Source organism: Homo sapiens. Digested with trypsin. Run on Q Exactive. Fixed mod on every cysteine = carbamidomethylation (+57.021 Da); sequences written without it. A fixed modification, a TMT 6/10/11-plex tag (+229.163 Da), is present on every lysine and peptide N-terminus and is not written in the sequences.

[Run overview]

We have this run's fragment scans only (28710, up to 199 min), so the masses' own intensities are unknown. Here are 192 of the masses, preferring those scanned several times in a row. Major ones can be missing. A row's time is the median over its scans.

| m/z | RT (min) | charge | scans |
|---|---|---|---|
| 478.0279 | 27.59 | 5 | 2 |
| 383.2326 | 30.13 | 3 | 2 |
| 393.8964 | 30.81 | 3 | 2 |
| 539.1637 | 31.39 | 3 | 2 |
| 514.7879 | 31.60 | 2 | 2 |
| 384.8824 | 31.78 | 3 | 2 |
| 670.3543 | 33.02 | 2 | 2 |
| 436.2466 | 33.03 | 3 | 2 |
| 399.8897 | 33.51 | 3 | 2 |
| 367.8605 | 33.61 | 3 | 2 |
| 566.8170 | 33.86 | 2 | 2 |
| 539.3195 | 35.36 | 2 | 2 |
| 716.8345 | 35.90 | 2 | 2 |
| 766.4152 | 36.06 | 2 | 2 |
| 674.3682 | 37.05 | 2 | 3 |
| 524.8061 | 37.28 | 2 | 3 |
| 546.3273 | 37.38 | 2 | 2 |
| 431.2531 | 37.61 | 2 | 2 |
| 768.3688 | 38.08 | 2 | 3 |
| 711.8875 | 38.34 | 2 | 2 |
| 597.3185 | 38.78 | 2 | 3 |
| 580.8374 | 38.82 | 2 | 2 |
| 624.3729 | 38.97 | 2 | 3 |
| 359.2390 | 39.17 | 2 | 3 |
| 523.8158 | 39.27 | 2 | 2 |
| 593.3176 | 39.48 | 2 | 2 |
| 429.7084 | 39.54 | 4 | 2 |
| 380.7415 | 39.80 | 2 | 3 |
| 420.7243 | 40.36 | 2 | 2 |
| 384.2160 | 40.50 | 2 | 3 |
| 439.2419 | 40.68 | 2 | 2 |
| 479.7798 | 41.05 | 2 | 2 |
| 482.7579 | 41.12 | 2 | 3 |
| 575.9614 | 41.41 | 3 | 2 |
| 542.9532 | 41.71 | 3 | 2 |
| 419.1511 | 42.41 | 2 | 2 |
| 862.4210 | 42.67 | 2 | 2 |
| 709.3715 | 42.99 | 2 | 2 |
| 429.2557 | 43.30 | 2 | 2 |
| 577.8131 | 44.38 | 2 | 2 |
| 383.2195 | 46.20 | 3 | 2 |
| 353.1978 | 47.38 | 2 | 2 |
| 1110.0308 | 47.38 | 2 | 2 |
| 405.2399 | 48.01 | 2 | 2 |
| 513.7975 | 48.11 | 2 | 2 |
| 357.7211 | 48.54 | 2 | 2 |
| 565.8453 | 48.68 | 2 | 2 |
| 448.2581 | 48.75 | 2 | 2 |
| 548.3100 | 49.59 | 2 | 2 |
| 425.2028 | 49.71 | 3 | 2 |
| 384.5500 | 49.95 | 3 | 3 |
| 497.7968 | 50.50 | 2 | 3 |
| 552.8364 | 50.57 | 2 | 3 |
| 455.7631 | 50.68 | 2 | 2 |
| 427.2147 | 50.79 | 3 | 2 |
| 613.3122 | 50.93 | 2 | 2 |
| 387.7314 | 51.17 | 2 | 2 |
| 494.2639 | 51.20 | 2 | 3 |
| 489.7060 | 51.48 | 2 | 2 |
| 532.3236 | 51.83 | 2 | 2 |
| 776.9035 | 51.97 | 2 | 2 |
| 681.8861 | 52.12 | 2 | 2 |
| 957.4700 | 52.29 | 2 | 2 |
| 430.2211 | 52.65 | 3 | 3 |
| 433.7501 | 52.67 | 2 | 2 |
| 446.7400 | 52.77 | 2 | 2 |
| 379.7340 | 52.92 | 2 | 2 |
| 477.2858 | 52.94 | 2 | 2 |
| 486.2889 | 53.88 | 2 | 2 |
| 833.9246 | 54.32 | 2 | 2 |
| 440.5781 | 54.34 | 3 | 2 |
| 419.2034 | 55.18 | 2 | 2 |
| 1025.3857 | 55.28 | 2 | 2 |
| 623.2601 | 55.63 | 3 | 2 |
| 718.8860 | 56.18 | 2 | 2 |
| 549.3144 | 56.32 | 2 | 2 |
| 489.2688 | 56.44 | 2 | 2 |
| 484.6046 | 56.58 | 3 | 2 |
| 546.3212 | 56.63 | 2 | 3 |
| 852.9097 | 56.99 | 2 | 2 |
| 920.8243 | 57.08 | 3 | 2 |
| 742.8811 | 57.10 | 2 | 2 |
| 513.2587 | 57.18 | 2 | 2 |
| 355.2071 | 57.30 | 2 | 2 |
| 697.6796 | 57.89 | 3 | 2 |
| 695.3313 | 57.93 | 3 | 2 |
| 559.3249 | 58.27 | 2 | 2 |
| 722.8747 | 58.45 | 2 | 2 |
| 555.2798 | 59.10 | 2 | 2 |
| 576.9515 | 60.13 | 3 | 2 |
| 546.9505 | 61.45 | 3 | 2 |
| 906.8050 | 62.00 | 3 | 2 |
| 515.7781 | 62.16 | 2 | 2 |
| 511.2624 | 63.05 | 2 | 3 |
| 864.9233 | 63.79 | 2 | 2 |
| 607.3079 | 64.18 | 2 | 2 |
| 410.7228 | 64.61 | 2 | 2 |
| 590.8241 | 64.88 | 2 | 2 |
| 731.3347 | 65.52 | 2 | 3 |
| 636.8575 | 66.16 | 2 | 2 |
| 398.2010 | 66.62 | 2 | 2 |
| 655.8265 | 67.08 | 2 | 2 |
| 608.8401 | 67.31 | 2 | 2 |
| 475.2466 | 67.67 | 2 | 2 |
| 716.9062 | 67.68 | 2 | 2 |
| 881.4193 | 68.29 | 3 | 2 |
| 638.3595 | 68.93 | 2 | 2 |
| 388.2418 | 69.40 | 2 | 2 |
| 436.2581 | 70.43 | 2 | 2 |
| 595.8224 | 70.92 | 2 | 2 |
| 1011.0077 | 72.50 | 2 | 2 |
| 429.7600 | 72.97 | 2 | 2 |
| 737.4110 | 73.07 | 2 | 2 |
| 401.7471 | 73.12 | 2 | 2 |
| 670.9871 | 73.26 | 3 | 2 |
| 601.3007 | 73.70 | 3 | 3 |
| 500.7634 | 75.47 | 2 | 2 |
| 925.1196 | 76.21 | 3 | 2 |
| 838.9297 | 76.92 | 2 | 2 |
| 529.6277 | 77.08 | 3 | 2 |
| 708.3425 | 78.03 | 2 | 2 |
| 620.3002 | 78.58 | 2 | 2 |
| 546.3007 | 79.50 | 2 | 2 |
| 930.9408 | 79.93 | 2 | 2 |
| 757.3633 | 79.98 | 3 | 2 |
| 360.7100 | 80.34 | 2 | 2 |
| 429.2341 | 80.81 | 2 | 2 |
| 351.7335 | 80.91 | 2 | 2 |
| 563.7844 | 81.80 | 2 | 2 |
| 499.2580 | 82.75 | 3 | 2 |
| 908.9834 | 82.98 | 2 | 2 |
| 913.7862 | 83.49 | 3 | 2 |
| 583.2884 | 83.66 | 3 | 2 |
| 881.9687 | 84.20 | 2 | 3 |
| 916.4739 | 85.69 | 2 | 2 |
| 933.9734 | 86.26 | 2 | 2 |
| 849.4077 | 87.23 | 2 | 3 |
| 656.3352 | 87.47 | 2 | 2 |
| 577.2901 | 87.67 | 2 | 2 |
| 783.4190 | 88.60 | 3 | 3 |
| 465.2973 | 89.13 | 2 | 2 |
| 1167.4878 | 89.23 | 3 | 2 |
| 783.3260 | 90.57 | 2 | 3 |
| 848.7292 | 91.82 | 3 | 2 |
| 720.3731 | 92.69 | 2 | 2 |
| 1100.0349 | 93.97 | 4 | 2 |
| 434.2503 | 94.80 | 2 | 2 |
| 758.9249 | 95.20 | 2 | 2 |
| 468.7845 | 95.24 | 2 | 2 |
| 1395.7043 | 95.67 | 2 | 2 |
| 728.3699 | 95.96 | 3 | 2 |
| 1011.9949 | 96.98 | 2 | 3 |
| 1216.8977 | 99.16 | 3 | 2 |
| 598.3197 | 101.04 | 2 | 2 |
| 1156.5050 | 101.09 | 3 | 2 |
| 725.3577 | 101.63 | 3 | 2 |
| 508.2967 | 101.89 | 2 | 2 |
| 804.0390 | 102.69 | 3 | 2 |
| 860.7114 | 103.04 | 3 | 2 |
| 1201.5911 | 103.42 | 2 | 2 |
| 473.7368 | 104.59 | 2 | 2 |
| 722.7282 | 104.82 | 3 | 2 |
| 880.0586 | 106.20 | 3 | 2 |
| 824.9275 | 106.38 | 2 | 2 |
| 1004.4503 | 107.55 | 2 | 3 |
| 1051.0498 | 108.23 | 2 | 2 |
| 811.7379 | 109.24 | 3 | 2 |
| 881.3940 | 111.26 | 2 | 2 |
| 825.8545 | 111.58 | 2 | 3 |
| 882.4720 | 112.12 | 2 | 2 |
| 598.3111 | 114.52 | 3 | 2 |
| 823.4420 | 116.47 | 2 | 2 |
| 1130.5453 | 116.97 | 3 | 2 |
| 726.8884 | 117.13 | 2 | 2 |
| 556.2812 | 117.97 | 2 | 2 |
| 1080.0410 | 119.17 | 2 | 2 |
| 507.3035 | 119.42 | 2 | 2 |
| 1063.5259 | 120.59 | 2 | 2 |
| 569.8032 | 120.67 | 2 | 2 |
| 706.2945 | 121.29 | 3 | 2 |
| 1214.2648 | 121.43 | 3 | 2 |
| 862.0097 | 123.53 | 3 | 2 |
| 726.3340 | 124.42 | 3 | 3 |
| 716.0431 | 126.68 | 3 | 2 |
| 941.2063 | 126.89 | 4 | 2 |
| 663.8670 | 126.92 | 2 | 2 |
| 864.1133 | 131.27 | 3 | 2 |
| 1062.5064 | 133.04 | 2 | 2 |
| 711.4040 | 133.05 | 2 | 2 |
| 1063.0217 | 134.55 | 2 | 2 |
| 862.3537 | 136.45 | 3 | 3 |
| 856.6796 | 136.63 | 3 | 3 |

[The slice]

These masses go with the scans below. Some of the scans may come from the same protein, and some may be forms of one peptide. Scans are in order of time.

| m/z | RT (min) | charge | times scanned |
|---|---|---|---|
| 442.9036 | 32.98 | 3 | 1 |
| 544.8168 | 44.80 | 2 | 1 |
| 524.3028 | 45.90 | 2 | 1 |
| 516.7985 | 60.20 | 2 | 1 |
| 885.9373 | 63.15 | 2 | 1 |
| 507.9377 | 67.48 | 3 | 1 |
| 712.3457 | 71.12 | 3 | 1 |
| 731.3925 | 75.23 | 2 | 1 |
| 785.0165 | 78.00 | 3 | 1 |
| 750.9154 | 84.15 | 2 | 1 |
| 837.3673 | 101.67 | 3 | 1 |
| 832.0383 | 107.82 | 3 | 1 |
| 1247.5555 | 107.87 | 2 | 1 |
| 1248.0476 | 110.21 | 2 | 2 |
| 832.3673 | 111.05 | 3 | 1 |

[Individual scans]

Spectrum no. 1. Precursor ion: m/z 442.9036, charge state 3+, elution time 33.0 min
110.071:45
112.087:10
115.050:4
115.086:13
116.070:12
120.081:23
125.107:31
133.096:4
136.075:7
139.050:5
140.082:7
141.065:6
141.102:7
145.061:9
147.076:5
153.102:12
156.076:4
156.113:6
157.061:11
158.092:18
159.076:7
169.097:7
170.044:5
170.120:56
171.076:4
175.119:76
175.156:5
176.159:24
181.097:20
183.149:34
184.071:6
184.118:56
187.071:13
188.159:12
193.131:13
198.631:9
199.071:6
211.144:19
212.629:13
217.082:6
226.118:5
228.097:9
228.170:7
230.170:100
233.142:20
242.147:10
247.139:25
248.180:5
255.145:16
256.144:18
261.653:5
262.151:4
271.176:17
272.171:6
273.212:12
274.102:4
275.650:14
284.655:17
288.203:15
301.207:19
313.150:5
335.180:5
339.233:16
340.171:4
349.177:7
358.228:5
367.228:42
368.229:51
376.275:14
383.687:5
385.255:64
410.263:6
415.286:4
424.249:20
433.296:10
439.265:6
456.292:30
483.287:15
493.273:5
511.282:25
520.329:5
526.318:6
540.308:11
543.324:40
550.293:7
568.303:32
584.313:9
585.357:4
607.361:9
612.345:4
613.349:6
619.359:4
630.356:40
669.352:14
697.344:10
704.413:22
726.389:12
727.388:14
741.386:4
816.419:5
Suggested sequence: HGSGESSAPLR
Certainty: very strong, 99%
Also possible: none
Labelled peaks: 110.071 H immonium; 112.087 R-NH3 immonium; 141.065 internal SA-H2O; 141.102 internal AP-CO; 145.061 internal GS; 158.092 y1-NH3; 159.076 internal SA; 169.097 internal AP; 175.119 y1; 183.149 internal PL-CO; 184.118 b1²⁺; 187.071 internal GE; 193.131 y3²⁺; 199.071 internal ES-H2O; 211.144 internal PL; 212.629 b2²⁺; 217.082 internal ES; 230.170 tag ion; 247.139 b3-H2O²⁺; 256.144 b3²⁺; 271.176 y2-NH3; 274.102 internal SGE; 275.650 b4-H2O²⁺; 284.655 b4²⁺; 288.203 y2; 339.233 a1; 340.171 b5-H2O²⁺; 349.177 b5²⁺; 367.228 b1; 368.229 y3-NH3; 383.687 b6-H2O²⁺; 385.255 y3; 424.249 b2; 439.265 y4-NH3; 456.292 y4; 483.287 a3; 493.273 b3-H2O; 511.282 b3; 540.308 a4; 543.324 y5; 550.293 b4-H2O; 568.303 b4; 612.345 y6-H2O; 630.356 y6; 669.352 a5; 697.344 b5; 741.386 y7-H2O; 816.419 y8

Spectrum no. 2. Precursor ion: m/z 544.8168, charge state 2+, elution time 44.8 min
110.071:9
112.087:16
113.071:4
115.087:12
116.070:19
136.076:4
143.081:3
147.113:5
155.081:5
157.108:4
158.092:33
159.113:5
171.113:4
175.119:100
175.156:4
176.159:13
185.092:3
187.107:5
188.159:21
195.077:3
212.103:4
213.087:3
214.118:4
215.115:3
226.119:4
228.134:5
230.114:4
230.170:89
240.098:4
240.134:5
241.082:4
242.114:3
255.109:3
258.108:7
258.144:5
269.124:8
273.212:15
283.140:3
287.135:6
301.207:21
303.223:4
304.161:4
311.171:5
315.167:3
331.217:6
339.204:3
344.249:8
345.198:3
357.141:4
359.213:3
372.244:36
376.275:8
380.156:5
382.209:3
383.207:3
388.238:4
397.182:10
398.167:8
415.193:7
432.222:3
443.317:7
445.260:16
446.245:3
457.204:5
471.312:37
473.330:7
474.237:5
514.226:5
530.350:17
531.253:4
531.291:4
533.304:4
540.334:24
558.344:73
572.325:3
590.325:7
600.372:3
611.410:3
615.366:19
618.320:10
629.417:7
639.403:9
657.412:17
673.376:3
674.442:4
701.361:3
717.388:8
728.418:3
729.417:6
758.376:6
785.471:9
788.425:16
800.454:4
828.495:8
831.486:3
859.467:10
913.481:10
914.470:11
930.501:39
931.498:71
Suggested sequence: AAVSVQER
Certainty: very strong, 99%
Also possible: none
Labelled peaks: 112.087 R-NH3 immonium; 157.108 y1-H2O; 158.092 y1-NH3; 159.113 internal VS-CO; 171.113 internal AV; 175.119 y1; 187.107 internal VS; 228.134 internal VQ; 230.114 internal QE-CO; 230.170 tag ion; 240.098 internal QE-H2O; 240.134 internal AVS-H2O; 258.108 internal QE; 258.144 internal AVS; 273.212 a1; 287.135 y2-NH3; 301.207 b1; 304.161 y2; 315.167 internal SVQ; 344.249 a2; 372.244 b2; 415.193 y3-NH3; 432.222 y3; 443.317 a3; 471.312 b3; 530.350 a4; 531.291 y4; 540.334 b4-H2O; 558.344 b4; 618.320 y5; 629.417 a5; 639.403 b5-H2O; 657.412 b5; 717.388 y6; 785.471 b6; 788.425 y7

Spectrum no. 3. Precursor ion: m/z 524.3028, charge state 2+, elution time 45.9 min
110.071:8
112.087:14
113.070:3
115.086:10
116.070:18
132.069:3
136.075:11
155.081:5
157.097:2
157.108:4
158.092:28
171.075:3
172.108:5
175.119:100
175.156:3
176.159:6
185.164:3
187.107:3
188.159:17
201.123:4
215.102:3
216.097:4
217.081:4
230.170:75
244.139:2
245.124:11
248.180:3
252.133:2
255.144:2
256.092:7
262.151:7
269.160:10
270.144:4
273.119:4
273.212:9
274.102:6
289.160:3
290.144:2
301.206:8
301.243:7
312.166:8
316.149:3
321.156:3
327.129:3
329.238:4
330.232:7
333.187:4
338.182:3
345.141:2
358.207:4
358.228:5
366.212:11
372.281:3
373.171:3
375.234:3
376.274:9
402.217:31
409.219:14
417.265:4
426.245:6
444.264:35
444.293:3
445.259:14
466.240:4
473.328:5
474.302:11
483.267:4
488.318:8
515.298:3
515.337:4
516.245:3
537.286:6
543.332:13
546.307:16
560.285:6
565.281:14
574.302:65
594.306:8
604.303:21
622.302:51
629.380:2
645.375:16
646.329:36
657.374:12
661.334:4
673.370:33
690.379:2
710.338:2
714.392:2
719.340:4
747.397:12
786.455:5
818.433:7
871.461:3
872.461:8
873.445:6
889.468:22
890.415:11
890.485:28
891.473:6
Suggested sequence: AGSEVISR
Certainty: very strong, 99%
Also possible: none
Labelled peaks: 112.087 R-NH3 immonium; 157.108 y1-H2O; 158.092 y1-NH3; 175.119 y1; 230.170 tag ion; 244.139 y2-H2O; 245.124 y2-NH3; 256.092 internal GSE-H2O; 262.151 y2; 273.212 a1; 274.102 internal GSE; 301.206 b1; 316.149 internal SEV; 330.232 a2; 358.207 y3-NH3; 358.228 b2; 373.171 internal GSEV; 375.234 y3; 417.265 a3; 445.259 b3; 474.302 y4; 515.298 precursor-H2O²⁺; 546.307 a4; 574.302 b4; 645.375 a5; 673.370 b5; 690.379 y6; 747.397 y7; 786.455 b6

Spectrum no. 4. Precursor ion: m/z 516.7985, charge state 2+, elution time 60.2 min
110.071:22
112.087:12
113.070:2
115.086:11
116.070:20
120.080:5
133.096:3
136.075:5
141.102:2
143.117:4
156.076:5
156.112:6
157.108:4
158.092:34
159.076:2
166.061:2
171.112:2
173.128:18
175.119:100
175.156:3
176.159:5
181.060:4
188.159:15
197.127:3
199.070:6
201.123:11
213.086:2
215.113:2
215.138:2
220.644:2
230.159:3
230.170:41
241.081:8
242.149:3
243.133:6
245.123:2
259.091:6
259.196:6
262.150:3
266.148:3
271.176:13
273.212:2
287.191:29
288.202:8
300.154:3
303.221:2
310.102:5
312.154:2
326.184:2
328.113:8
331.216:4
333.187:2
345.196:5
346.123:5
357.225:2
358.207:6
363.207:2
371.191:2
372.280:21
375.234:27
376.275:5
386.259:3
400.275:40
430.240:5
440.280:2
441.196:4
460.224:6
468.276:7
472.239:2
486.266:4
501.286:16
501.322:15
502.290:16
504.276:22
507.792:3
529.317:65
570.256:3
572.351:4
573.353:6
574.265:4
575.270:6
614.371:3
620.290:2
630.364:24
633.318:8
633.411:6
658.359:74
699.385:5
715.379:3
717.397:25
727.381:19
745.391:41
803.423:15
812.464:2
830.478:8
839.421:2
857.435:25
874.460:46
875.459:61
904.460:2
Suggested sequence: GIEESLR
Certainty: strong, 90%
Also possible: none
Labelled peaks: 112.087 R-NH3 immonium; 157.108 y1-H2O; 158.092 y1-NH3; 173.128 internal SL-CO; 175.119 y1; 201.123 internal SL; 215.138 internal IE-CO; 230.170 tag ion; 241.081 internal EE-H2O; 243.133 internal IE; 259.091 internal EE; 259.196 a1; 271.176 y2-NH3; 287.191 b1; 288.202 y2; 328.113 internal EES-H2O; 346.123 internal EES; 357.225 y3-H2O; 358.207 y3-NH3; 372.280 a2; 375.234 y3; 400.275 b2; 486.266 y4-H2O; 501.322 a3; 504.276 y4; 507.792 precursor-H2O²⁺; 529.317 b3; 630.364 a4; 633.318 y5; 658.359 b4; 717.397 a5; 727.381 b5-H2O; 745.391 b5

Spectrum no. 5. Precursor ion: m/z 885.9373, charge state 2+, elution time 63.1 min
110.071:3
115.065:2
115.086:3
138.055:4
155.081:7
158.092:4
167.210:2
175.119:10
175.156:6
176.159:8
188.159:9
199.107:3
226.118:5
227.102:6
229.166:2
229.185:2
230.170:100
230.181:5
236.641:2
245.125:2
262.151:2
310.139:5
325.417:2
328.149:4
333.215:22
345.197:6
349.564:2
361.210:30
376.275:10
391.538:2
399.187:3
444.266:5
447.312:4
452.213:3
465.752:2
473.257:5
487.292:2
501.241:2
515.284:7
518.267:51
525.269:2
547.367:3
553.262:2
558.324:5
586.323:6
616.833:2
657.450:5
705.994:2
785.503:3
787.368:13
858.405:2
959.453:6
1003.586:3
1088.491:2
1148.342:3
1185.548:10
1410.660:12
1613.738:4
Suggested sequence: MPGAPETAPGDGAGASR
Certainty: very strong, 99%
Also possible: none
Labelled peaks: 155.081 internal PG; 158.092 y1-NH3; 175.119 y1; 199.107 internal PE-CO; 226.118 internal PGA; 227.102 internal PE; 230.170 tag ion; 245.125 y2-NH3; 262.151 y2; 310.139 internal PET-H2O; 328.149 internal PET; 333.215 a1; 361.210 b1; 399.187 internal APET; 452.213 internal PGAPE; 487.292 a3; 501.241 y6-NH3; 515.284 b3; 518.267 y6; 553.262 internal PGAPET; 558.324 a4; 586.323 b4; 787.368 y9; 858.405 y10; 959.453 y11; 1088.491 y12; 1185.548 y13; 1410.660 y16

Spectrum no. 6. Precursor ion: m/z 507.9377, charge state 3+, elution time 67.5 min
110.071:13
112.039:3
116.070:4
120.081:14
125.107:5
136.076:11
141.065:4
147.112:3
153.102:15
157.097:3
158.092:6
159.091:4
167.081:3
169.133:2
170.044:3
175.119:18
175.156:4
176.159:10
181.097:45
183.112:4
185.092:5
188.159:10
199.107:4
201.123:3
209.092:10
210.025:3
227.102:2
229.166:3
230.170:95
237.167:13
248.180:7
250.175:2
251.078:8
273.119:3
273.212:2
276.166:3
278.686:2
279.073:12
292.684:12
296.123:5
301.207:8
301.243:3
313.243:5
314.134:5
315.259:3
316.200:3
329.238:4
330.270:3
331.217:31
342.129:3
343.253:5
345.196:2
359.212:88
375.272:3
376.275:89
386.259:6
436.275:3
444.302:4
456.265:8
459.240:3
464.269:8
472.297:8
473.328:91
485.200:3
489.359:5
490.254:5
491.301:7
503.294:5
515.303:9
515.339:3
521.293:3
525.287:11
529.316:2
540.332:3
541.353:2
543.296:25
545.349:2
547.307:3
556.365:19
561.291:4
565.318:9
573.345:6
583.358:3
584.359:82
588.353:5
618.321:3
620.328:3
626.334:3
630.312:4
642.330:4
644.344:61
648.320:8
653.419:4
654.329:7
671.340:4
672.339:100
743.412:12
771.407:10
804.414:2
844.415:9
Suggested sequence: EMASVGEPDK via the M+1 peak
Certainty: strong, 90%
Also possible: none
Labelled peaks: 230.170 tag ion; 331.217 a1; 342.129 internal EPD; 359.212 b1; 376.275 y1; 490.254 b2; 491.301 y2; 561.291 b3; 588.353 y3; 620.328 a4; 630.312 b4-H2O; 648.320 b4; 804.414 b6

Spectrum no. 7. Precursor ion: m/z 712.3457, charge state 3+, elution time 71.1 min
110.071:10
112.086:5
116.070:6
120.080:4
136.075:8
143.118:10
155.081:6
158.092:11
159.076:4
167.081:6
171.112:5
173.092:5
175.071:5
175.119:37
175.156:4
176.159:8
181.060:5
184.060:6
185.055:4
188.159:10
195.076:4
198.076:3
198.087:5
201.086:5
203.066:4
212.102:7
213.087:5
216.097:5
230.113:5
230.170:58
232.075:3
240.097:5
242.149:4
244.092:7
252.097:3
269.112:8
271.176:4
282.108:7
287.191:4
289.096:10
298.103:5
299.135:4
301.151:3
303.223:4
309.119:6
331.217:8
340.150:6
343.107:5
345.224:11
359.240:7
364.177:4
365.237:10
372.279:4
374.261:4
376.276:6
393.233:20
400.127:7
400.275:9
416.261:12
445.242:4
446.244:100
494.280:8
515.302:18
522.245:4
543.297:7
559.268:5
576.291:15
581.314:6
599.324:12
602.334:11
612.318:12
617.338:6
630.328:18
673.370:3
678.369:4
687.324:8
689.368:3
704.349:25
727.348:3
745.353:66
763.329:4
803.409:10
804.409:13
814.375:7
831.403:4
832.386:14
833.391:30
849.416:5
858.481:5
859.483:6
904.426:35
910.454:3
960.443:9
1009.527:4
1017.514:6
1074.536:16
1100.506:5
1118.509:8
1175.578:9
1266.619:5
Suggested sequence: TDPSDSQTGLAEQCAGIR
Certainty: very strong, 99%
Also possible: none
Labelled peaks: 112.086 R-NH3 immonium; 143.118 internal GL-CO; 158.092 y1-NH3; 159.076 internal TG; 171.112 internal GL; 173.092 internal AE-CO; 175.071 internal SD-CO; 175.119 y1; 185.055 internal SD-H2O; 198.087 internal SQ-H2O; 201.086 internal AE; 203.066 internal SD; 212.102 internal QT-H2O; 213.087 internal DP; 216.097 internal SQ; 230.113 internal QT; 230.170 tag ion; 232.075 internal CA; 242.149 internal GLA; 271.176 y2-NH3; 289.096 internal QC; 303.223 a1; 331.217 b1; 345.224 y3; 416.261 y4; 446.244 b2; 515.302 a3; 543.297 b3; 559.268 y5-NH3; 576.291 y5; 602.334 a4; 612.318 b4-H2O; 630.328 b4; 687.324 y6-NH3; 704.349 y6; 727.348 b5-H2O; 745.353 b5; 814.375 b6-H2O; 832.386 b6; 833.391 y7; 904.426 y8; 960.443 b7; 1017.514 y9; 1074.536 y10; 1100.506 b9-H2O; 1118.509 b9; 1175.578 y11

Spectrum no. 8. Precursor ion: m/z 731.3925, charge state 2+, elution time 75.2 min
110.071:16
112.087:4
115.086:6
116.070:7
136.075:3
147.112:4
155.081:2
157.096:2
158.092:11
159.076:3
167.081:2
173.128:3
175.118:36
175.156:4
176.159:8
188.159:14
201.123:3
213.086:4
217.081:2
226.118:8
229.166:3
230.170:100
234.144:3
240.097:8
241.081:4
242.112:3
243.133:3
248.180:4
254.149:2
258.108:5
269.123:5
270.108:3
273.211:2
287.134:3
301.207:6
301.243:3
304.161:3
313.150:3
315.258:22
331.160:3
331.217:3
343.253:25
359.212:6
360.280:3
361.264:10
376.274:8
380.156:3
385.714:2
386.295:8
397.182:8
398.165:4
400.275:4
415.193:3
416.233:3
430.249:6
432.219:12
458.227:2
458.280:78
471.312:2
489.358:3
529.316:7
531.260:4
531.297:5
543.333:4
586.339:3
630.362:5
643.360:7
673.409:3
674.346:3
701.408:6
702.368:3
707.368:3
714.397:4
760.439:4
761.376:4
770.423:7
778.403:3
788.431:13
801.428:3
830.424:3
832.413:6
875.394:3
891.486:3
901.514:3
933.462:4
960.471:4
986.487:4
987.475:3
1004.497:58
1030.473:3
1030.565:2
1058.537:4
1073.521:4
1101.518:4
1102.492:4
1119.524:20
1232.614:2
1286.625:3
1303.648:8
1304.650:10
Suggested sequence: LN[Deamidated]ATASLEQER
Certainty: very strong, 99%
Also possible: none
Labelled peaks: 112.087 R-NH3 immonium; 158.092 y1-NH3; 159.076 internal AS; 173.128 internal SL-CO; 175.118 y1; 201.123 internal SL; 230.170 tag ion; 240.097 internal EQ-H2O; 243.133 internal LE; 258.108 internal EQ; 287.134 y2-NH3; 304.161 y2; 315.258 a1; 331.160 internal ATAS; 343.253 b1; 415.193 y3-NH3; 432.219 y3; 458.227 y8-H2O²⁺; 458.280 b2; 529.316 b3; 630.362 b4; 673.409 a5; 674.346 y5; 701.408 b5; 760.439 a6; 761.376 y6; 770.423 b6-H2O; 788.431 b6; 832.413 y7; 901.514 b7; 933.462 y8; 986.487 y9-H2O; 987.475 y9-NH3; 1004.497 y9; 1030.565 b8; 1101.518 y10-H2O; 1102.492 y10-NH3; 1119.524 y10

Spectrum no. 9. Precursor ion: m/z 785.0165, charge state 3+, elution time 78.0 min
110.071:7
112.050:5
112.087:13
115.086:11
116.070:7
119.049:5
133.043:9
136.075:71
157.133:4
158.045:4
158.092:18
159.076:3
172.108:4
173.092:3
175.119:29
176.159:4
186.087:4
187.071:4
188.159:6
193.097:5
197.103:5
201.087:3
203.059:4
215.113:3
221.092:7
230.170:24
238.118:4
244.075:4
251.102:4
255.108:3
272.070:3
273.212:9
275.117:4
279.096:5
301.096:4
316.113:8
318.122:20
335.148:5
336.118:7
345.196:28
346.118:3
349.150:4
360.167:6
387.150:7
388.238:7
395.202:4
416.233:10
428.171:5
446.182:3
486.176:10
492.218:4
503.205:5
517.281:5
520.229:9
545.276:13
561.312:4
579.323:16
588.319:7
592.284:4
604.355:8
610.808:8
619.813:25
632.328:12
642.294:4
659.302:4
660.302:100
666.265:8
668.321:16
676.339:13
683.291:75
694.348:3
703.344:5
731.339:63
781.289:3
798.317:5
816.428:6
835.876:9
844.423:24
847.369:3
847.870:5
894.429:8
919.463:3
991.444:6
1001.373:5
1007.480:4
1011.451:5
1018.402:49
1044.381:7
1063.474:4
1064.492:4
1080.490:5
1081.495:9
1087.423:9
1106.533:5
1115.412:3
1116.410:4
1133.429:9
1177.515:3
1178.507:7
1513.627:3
Suggested sequence: DAEDAIYGRN[Deamidated]GYDYGQCR
Certainty: very strong, 99%
Also possible: none
Labelled peaks: 112.087 R-NH3 immonium; 133.043 C(cam) immonium; 136.075 Y immonium; 158.092 y1-NH3; 159.076 internal DA-CO; 173.092 internal AE-CO; 175.119 y1; 186.087 internal GQ; 187.071 internal DA; 193.097 internal YG-CO; 201.087 internal AE; 221.092 internal YG; 230.170 tag ion; 251.102 internal YD-CO; 279.096 internal YD; 316.113 internal AED; 318.122 y2-NH3; 335.148 y2; 336.118 internal N[Deamidated]GY; 345.196 b1; 346.118 internal GQC; 349.150 internal YGQ; 387.150 internal AEDA; 388.238 a2; 416.233 b2; 446.182 y3-NH3; 492.218 internal YGRN[Deamidated]; 503.205 y4-NH3; 517.281 a3; 520.229 y4; 545.276 b3; 610.808 b9²⁺; 642.294 b4-H2O; 660.302 b4; 666.265 y5-NH3; 668.321 b10²⁺; 683.291 y5; 703.344 a5; 731.339 b5; 781.289 y6-NH3; 798.317 y6; 816.428 a6; 835.876 b13²⁺; 844.423 b6; 847.369 y14²⁺; 847.870 y14²⁺ 13C; 1001.373 y8-NH3; 1007.480 b7; 1018.402 y8; 1115.412 y9-H2O; 1116.410 y9-NH3; 1133.429 y9

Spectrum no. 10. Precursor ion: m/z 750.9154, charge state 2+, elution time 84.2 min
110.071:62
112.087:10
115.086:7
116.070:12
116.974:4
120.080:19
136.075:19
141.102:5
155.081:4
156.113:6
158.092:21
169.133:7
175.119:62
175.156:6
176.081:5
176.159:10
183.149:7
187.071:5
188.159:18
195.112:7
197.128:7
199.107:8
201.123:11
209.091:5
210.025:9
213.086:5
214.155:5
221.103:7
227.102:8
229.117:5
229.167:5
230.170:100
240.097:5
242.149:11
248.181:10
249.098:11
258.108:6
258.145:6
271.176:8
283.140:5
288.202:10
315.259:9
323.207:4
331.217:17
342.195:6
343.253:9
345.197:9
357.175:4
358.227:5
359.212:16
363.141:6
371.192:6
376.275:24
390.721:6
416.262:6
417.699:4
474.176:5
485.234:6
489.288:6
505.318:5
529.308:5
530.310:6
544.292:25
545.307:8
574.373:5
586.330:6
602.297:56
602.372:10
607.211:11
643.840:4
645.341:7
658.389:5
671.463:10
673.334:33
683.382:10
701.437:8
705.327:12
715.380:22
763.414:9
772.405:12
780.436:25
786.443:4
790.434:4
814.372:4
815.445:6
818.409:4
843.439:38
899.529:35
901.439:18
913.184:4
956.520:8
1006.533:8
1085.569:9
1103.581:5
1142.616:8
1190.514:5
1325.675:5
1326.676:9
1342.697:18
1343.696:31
Suggested sequence: VEAEGQLQ[Deamidated]QLR
Certainty: moderate, 80%
Also possible: EVAEGQLQ[Deamidated]QLR (very weak, 20%)
Two adjacent residues could be the other way round.
Labelled peaks (top candidate): 112.087 R-NH3 immonium; 158.092 y1-NH3; 175.119 y1; 230.170 tag ion; 271.176 y2-NH3; 288.202 y2; 416.262 y3; 545.307 y4; 658.389 y5; 715.380 b5; 786.443 y6; 815.445 a6; 843.439 b6; 956.520 b7; 1085.569 b8

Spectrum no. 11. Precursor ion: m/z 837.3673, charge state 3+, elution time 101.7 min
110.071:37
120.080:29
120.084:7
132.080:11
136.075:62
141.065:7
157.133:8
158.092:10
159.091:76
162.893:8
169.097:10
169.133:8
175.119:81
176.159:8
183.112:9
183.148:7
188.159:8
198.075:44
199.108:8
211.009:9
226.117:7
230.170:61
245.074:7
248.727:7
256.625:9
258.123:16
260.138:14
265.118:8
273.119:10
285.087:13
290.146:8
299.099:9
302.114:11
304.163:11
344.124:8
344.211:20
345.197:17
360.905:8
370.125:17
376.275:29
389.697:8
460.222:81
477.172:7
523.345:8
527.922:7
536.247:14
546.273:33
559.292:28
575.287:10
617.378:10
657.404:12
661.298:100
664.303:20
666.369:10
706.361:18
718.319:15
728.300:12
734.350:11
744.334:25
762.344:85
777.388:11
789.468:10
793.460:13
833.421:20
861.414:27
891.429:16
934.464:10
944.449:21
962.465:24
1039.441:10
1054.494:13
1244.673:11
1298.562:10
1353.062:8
Suggested sequence: NSDDTVTWDEYNIQM[Oxidation]YDR
Certainty: very strong, 99%
Also possible: none
Labelled peaks: 136.075 Y immonium; 158.092 y1-NH3; 159.091 W immonium; 175.119 y1; 230.170 tag ion; 245.074 internal DE; 273.119 y2-NH3; 290.146 y2; 302.114 internal WD; 344.211 b1; 536.247 y4-CH4SO; 546.273 b3; 661.298 b4; 664.303 y5-CH4SO; 728.300 y5; 734.350 a5; 744.334 b5-H2O; 762.344 b5; 777.388 y6-CH4SO; 833.421 a6; 861.414 b6; 891.429 y7-CH4SO; 934.464 a7; 944.449 b7-H2O; 962.465 b7; 1054.494 y8-CH4SO; 1298.562 y10-CH4SO

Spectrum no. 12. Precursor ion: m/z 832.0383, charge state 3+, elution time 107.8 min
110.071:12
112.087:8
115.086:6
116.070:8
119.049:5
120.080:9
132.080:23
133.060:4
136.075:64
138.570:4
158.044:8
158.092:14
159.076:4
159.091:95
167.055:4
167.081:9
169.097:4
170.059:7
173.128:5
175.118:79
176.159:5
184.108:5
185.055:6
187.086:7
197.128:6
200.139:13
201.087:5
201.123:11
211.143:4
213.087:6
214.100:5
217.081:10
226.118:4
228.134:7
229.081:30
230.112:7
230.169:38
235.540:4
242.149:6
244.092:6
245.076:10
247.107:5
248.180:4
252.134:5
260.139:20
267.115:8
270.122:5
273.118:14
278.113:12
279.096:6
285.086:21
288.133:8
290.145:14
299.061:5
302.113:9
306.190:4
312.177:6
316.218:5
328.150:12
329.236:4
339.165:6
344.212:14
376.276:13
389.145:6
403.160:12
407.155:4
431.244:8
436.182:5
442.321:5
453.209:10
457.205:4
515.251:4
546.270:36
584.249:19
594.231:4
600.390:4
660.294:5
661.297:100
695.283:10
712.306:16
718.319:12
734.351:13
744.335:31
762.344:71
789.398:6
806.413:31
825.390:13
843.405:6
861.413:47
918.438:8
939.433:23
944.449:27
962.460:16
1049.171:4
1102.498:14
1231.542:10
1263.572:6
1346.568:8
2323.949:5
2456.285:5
Compared with scan 11, this peptide measures about 15.99 Da lighter. Recurring here: that scan's b1, b3, b4, b5, b6, b7, y1 and y2. Moved by the same mass: scan 11's y5 to 712.306.
Suggested sequence: NSDDTVTWDEYNIQMYDR
Certainty: very strong, 99%
Also possible: none
Labelled peaks: 112.087 R-NH3 immonium; 136.075 Y immonium; 158.092 y1-NH3; 159.091 W immonium; 173.128 internal TV-CO; 175.118 y1; 200.139 internal NI-CO; 201.123 internal TV; 217.081 internal DT; 228.134 internal NI; 230.169 tag ion; 242.149 internal IQ; 245.076 internal DE; 260.139 internal TW-CO; 270.122 internal TW-H2O; 273.118 y2-NH3; 278.113 internal YN; 279.096 internal YD; 288.133 internal TW; 290.145 y2; 302.113 internal WD; 316.218 a1; 344.212 b1; 389.145 internal EYN-H2O; 403.160 internal TWD; 407.155 internal EYN; 431.244 b2; 436.182 y3-NH3; 453.209 y3; 546.270 b3; 584.249 y4; 661.297 b4; 695.283 y5-NH3; 712.306 y5; 734.351 a5; 744.335 b5-H2O; 762.344 b5; 825.390 y6; 843.405 b6-H2O; 861.413 b6; 939.433 y7; 944.449 b7-H2O; 962.460 b7; 1102.498 y8; 1231.542 y9; 1263.572 b9; 1346.568 y10

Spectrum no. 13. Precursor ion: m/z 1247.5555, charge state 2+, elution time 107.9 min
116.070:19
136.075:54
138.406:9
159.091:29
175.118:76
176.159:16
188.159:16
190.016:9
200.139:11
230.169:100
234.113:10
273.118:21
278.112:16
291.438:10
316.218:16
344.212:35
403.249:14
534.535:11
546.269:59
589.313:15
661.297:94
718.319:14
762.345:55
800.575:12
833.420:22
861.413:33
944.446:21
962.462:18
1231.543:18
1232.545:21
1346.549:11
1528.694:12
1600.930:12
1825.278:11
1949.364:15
Same neutral mass as scan 12, in a different charge state and at about the same time. The peaks in common include scan 12's b1, b3, b4, b5, b6, b7, y1 and y9.
Suggested sequence: NSDDTVTWDEYNIQMYDR
Certainty: very strong, 99%
Also possible: none
Labelled peaks: 136.075 Y immonium; 159.091 W immonium; 175.118 y1; 230.169 tag ion; 273.118 y2-NH3; 278.112 internal YN; 316.218 a1; 344.212 b1; 403.249 a2; 546.269 b3; 661.297 b4; 762.345 b5; 833.420 a6; 861.413 b6; 944.446 b7-H2O; 962.462 b7; 1231.543 y9; 1232.545 y9 13C

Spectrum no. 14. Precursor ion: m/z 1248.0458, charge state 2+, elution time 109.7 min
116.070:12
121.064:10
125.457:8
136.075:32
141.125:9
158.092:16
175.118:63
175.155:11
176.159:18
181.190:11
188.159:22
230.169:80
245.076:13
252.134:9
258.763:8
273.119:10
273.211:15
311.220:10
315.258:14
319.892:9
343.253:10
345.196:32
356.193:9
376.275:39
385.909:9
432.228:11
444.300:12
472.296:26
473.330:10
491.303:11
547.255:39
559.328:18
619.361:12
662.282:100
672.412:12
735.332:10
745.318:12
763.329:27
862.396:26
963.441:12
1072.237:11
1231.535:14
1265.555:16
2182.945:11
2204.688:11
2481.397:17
Against scan 13, this peptide measures about 0.98 Da heavier. Recurring here: that scan's y1 and y9. Moved by the same mass: that scan's b1 to 345.196, b3 to 547.255, b4 to 662.282, b5 to 763.329, b6 to 862.396.
Suggested sequence: N[Deamidated]SDDTVTWDEYNIQMYDR
Certainty: very strong, 99%
Also possible: none
Labelled peaks: 136.075 Y immonium; 158.092 y1-NH3; 175.118 y1; 230.169 tag ion; 245.076 internal DE; 273.119 y2-NH3; 345.196 b1; 356.193 internal NIQ; 432.228 b2; 547.255 b3; 662.282 b4; 735.332 a5; 745.318 b5-H2O; 763.329 b5; 862.396 b6; 963.441 b7; 1231.535 y9

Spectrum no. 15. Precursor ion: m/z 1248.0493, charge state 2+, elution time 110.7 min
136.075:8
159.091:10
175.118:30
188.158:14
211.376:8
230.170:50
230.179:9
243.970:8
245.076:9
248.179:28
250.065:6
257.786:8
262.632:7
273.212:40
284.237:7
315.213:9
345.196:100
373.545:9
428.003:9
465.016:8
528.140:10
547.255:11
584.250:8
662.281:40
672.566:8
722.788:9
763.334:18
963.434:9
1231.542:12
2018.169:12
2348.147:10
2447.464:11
The same precursor as scan 14. Recurring here: that scan's b1, b3, b4, b5, b7, y1 and y9.
Suggested sequence: N[Deamidated]SDDTVTWDEYNIQMYDR
Certainty: strong, 90%
Also possible: none
Labelled peaks: 136.075 Y immonium; 159.091 W immonium; 175.118 y1; 230.170 tag ion; 245.076 internal DE; 345.196 b1; 547.255 b3; 584.250 y4; 662.281 b4; 763.334 b5; 963.434 b7; 1231.542 y9

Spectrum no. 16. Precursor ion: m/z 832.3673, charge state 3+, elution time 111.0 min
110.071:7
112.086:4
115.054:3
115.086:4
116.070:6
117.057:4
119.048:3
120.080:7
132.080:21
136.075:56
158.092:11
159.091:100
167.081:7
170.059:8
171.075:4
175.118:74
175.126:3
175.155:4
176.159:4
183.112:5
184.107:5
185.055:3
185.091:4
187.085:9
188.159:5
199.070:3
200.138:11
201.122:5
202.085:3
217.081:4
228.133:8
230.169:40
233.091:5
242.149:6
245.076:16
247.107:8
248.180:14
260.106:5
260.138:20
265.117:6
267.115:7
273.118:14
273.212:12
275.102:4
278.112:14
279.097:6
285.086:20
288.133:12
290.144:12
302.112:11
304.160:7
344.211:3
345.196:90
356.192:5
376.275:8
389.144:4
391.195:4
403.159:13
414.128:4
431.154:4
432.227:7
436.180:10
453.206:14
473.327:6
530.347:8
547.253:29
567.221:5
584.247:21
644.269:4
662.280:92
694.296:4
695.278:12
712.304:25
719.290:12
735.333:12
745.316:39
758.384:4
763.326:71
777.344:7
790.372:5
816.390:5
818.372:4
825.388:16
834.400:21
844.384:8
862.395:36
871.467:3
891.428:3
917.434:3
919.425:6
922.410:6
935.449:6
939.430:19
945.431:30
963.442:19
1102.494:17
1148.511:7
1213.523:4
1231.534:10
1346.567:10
The same neutral mass as scan 14, at another charge. Shared peaks include scan 14's b2, b3, b4, b5, b6, b7, y1 and y9.
Suggested sequence: N[Deamidated]SDDTVTWDEYNIQMYDR
Certainty: very strong, 99%
Also possible: none
Labelled peaks: 112.086 R-NH3 immonium; 136.075 Y immonium; 158.092 y1-NH3; 159.091 W immonium; 175.118 y1; 183.112 internal TV-H2O; 199.070 internal DT-H2O; 200.138 internal NI-CO; 201.122 internal TV; 217.081 internal DT; 228.133 internal NI; 230.169 tag ion; 242.149 internal IQ; 245.076 internal DE; 260.106 internal QM; 260.138 internal TW-CO; 273.118 y2-NH3; 278.112 internal YN; 279.097 internal YD; 288.133 internal TW; 290.144 y2; 302.112 internal WD; 345.196 b1; 356.192 internal NIQ; 391.195 internal YNI; 403.159 internal TWD; 431.154 internal WDE; 432.227 b2; 436.180 y3-NH3; 453.206 y3; 547.253 b3; 567.221 y4-NH3; 584.247 y4; 644.269 b4-H2O; 662.280 b4; 694.296 y5-H2O; 695.278 y5-NH3; 712.304 y5; 735.333 a5; 745.316 b5-H2O; 763.326 b5; 825.388 y6; 834.400 a6; 844.384 b6-H2O; 862.395 b6; 922.410 y7-NH3; 935.449 a7; 939.430 y7; 945.431 b7-H2O; 963.442 b7; 1102.494 y8; 1213.523 y9-H2O; 1231.534 y9; 1346.567 y10

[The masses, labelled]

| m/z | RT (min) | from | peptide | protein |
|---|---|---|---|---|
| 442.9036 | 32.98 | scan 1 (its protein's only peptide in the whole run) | HGSGESSAPLR | NEO1 (rests on one peptide) |
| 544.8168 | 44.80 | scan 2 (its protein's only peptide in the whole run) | AAVSVQER | PROSER2 (rests on one peptide) |
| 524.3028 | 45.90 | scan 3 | AGSEVISR | TRIOBP |
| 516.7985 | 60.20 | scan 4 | GIEESLR | HADH |
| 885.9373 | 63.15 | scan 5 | MPGAPETAPGDGAGASR | ROCK2 |
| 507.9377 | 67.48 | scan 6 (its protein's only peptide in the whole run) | EMASVGEPDK via the M+1 peak | MICAL3 (rests on one peptide) |
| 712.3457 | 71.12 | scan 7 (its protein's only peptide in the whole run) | TDPSDSQTGLAEQCAGIR | CDKN1B (rests on one peptide) |
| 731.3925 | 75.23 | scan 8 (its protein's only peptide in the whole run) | LN[Deamidated]ATASLEQER | WFS1 (rests on one peptide) |
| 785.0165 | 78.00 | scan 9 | DAEDAIYGRN[Deamidated]GYDYGQCR | SRSF9 |
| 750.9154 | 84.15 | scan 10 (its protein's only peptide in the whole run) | VEAEGQLQ[Deamidated]QLR (uncertain) | CROCC, if the peptide is right (rests on one peptide) |
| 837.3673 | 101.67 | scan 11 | NSDDTVTWDEYNIQM[Oxidation]YDR | RCN2 |
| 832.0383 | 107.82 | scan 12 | NSDDTVTWDEYNIQMYDR | RCN2 |
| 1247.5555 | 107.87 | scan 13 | NSDDTVTWDEYNIQMYDR | RCN2 |
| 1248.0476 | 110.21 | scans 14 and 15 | N[Deamidated]SDDTVTWDEYNIQMYDR | RCN2 |
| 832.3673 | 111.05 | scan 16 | N[Deamidated]SDDTVTWDEYNIQMYDR | RCN2 |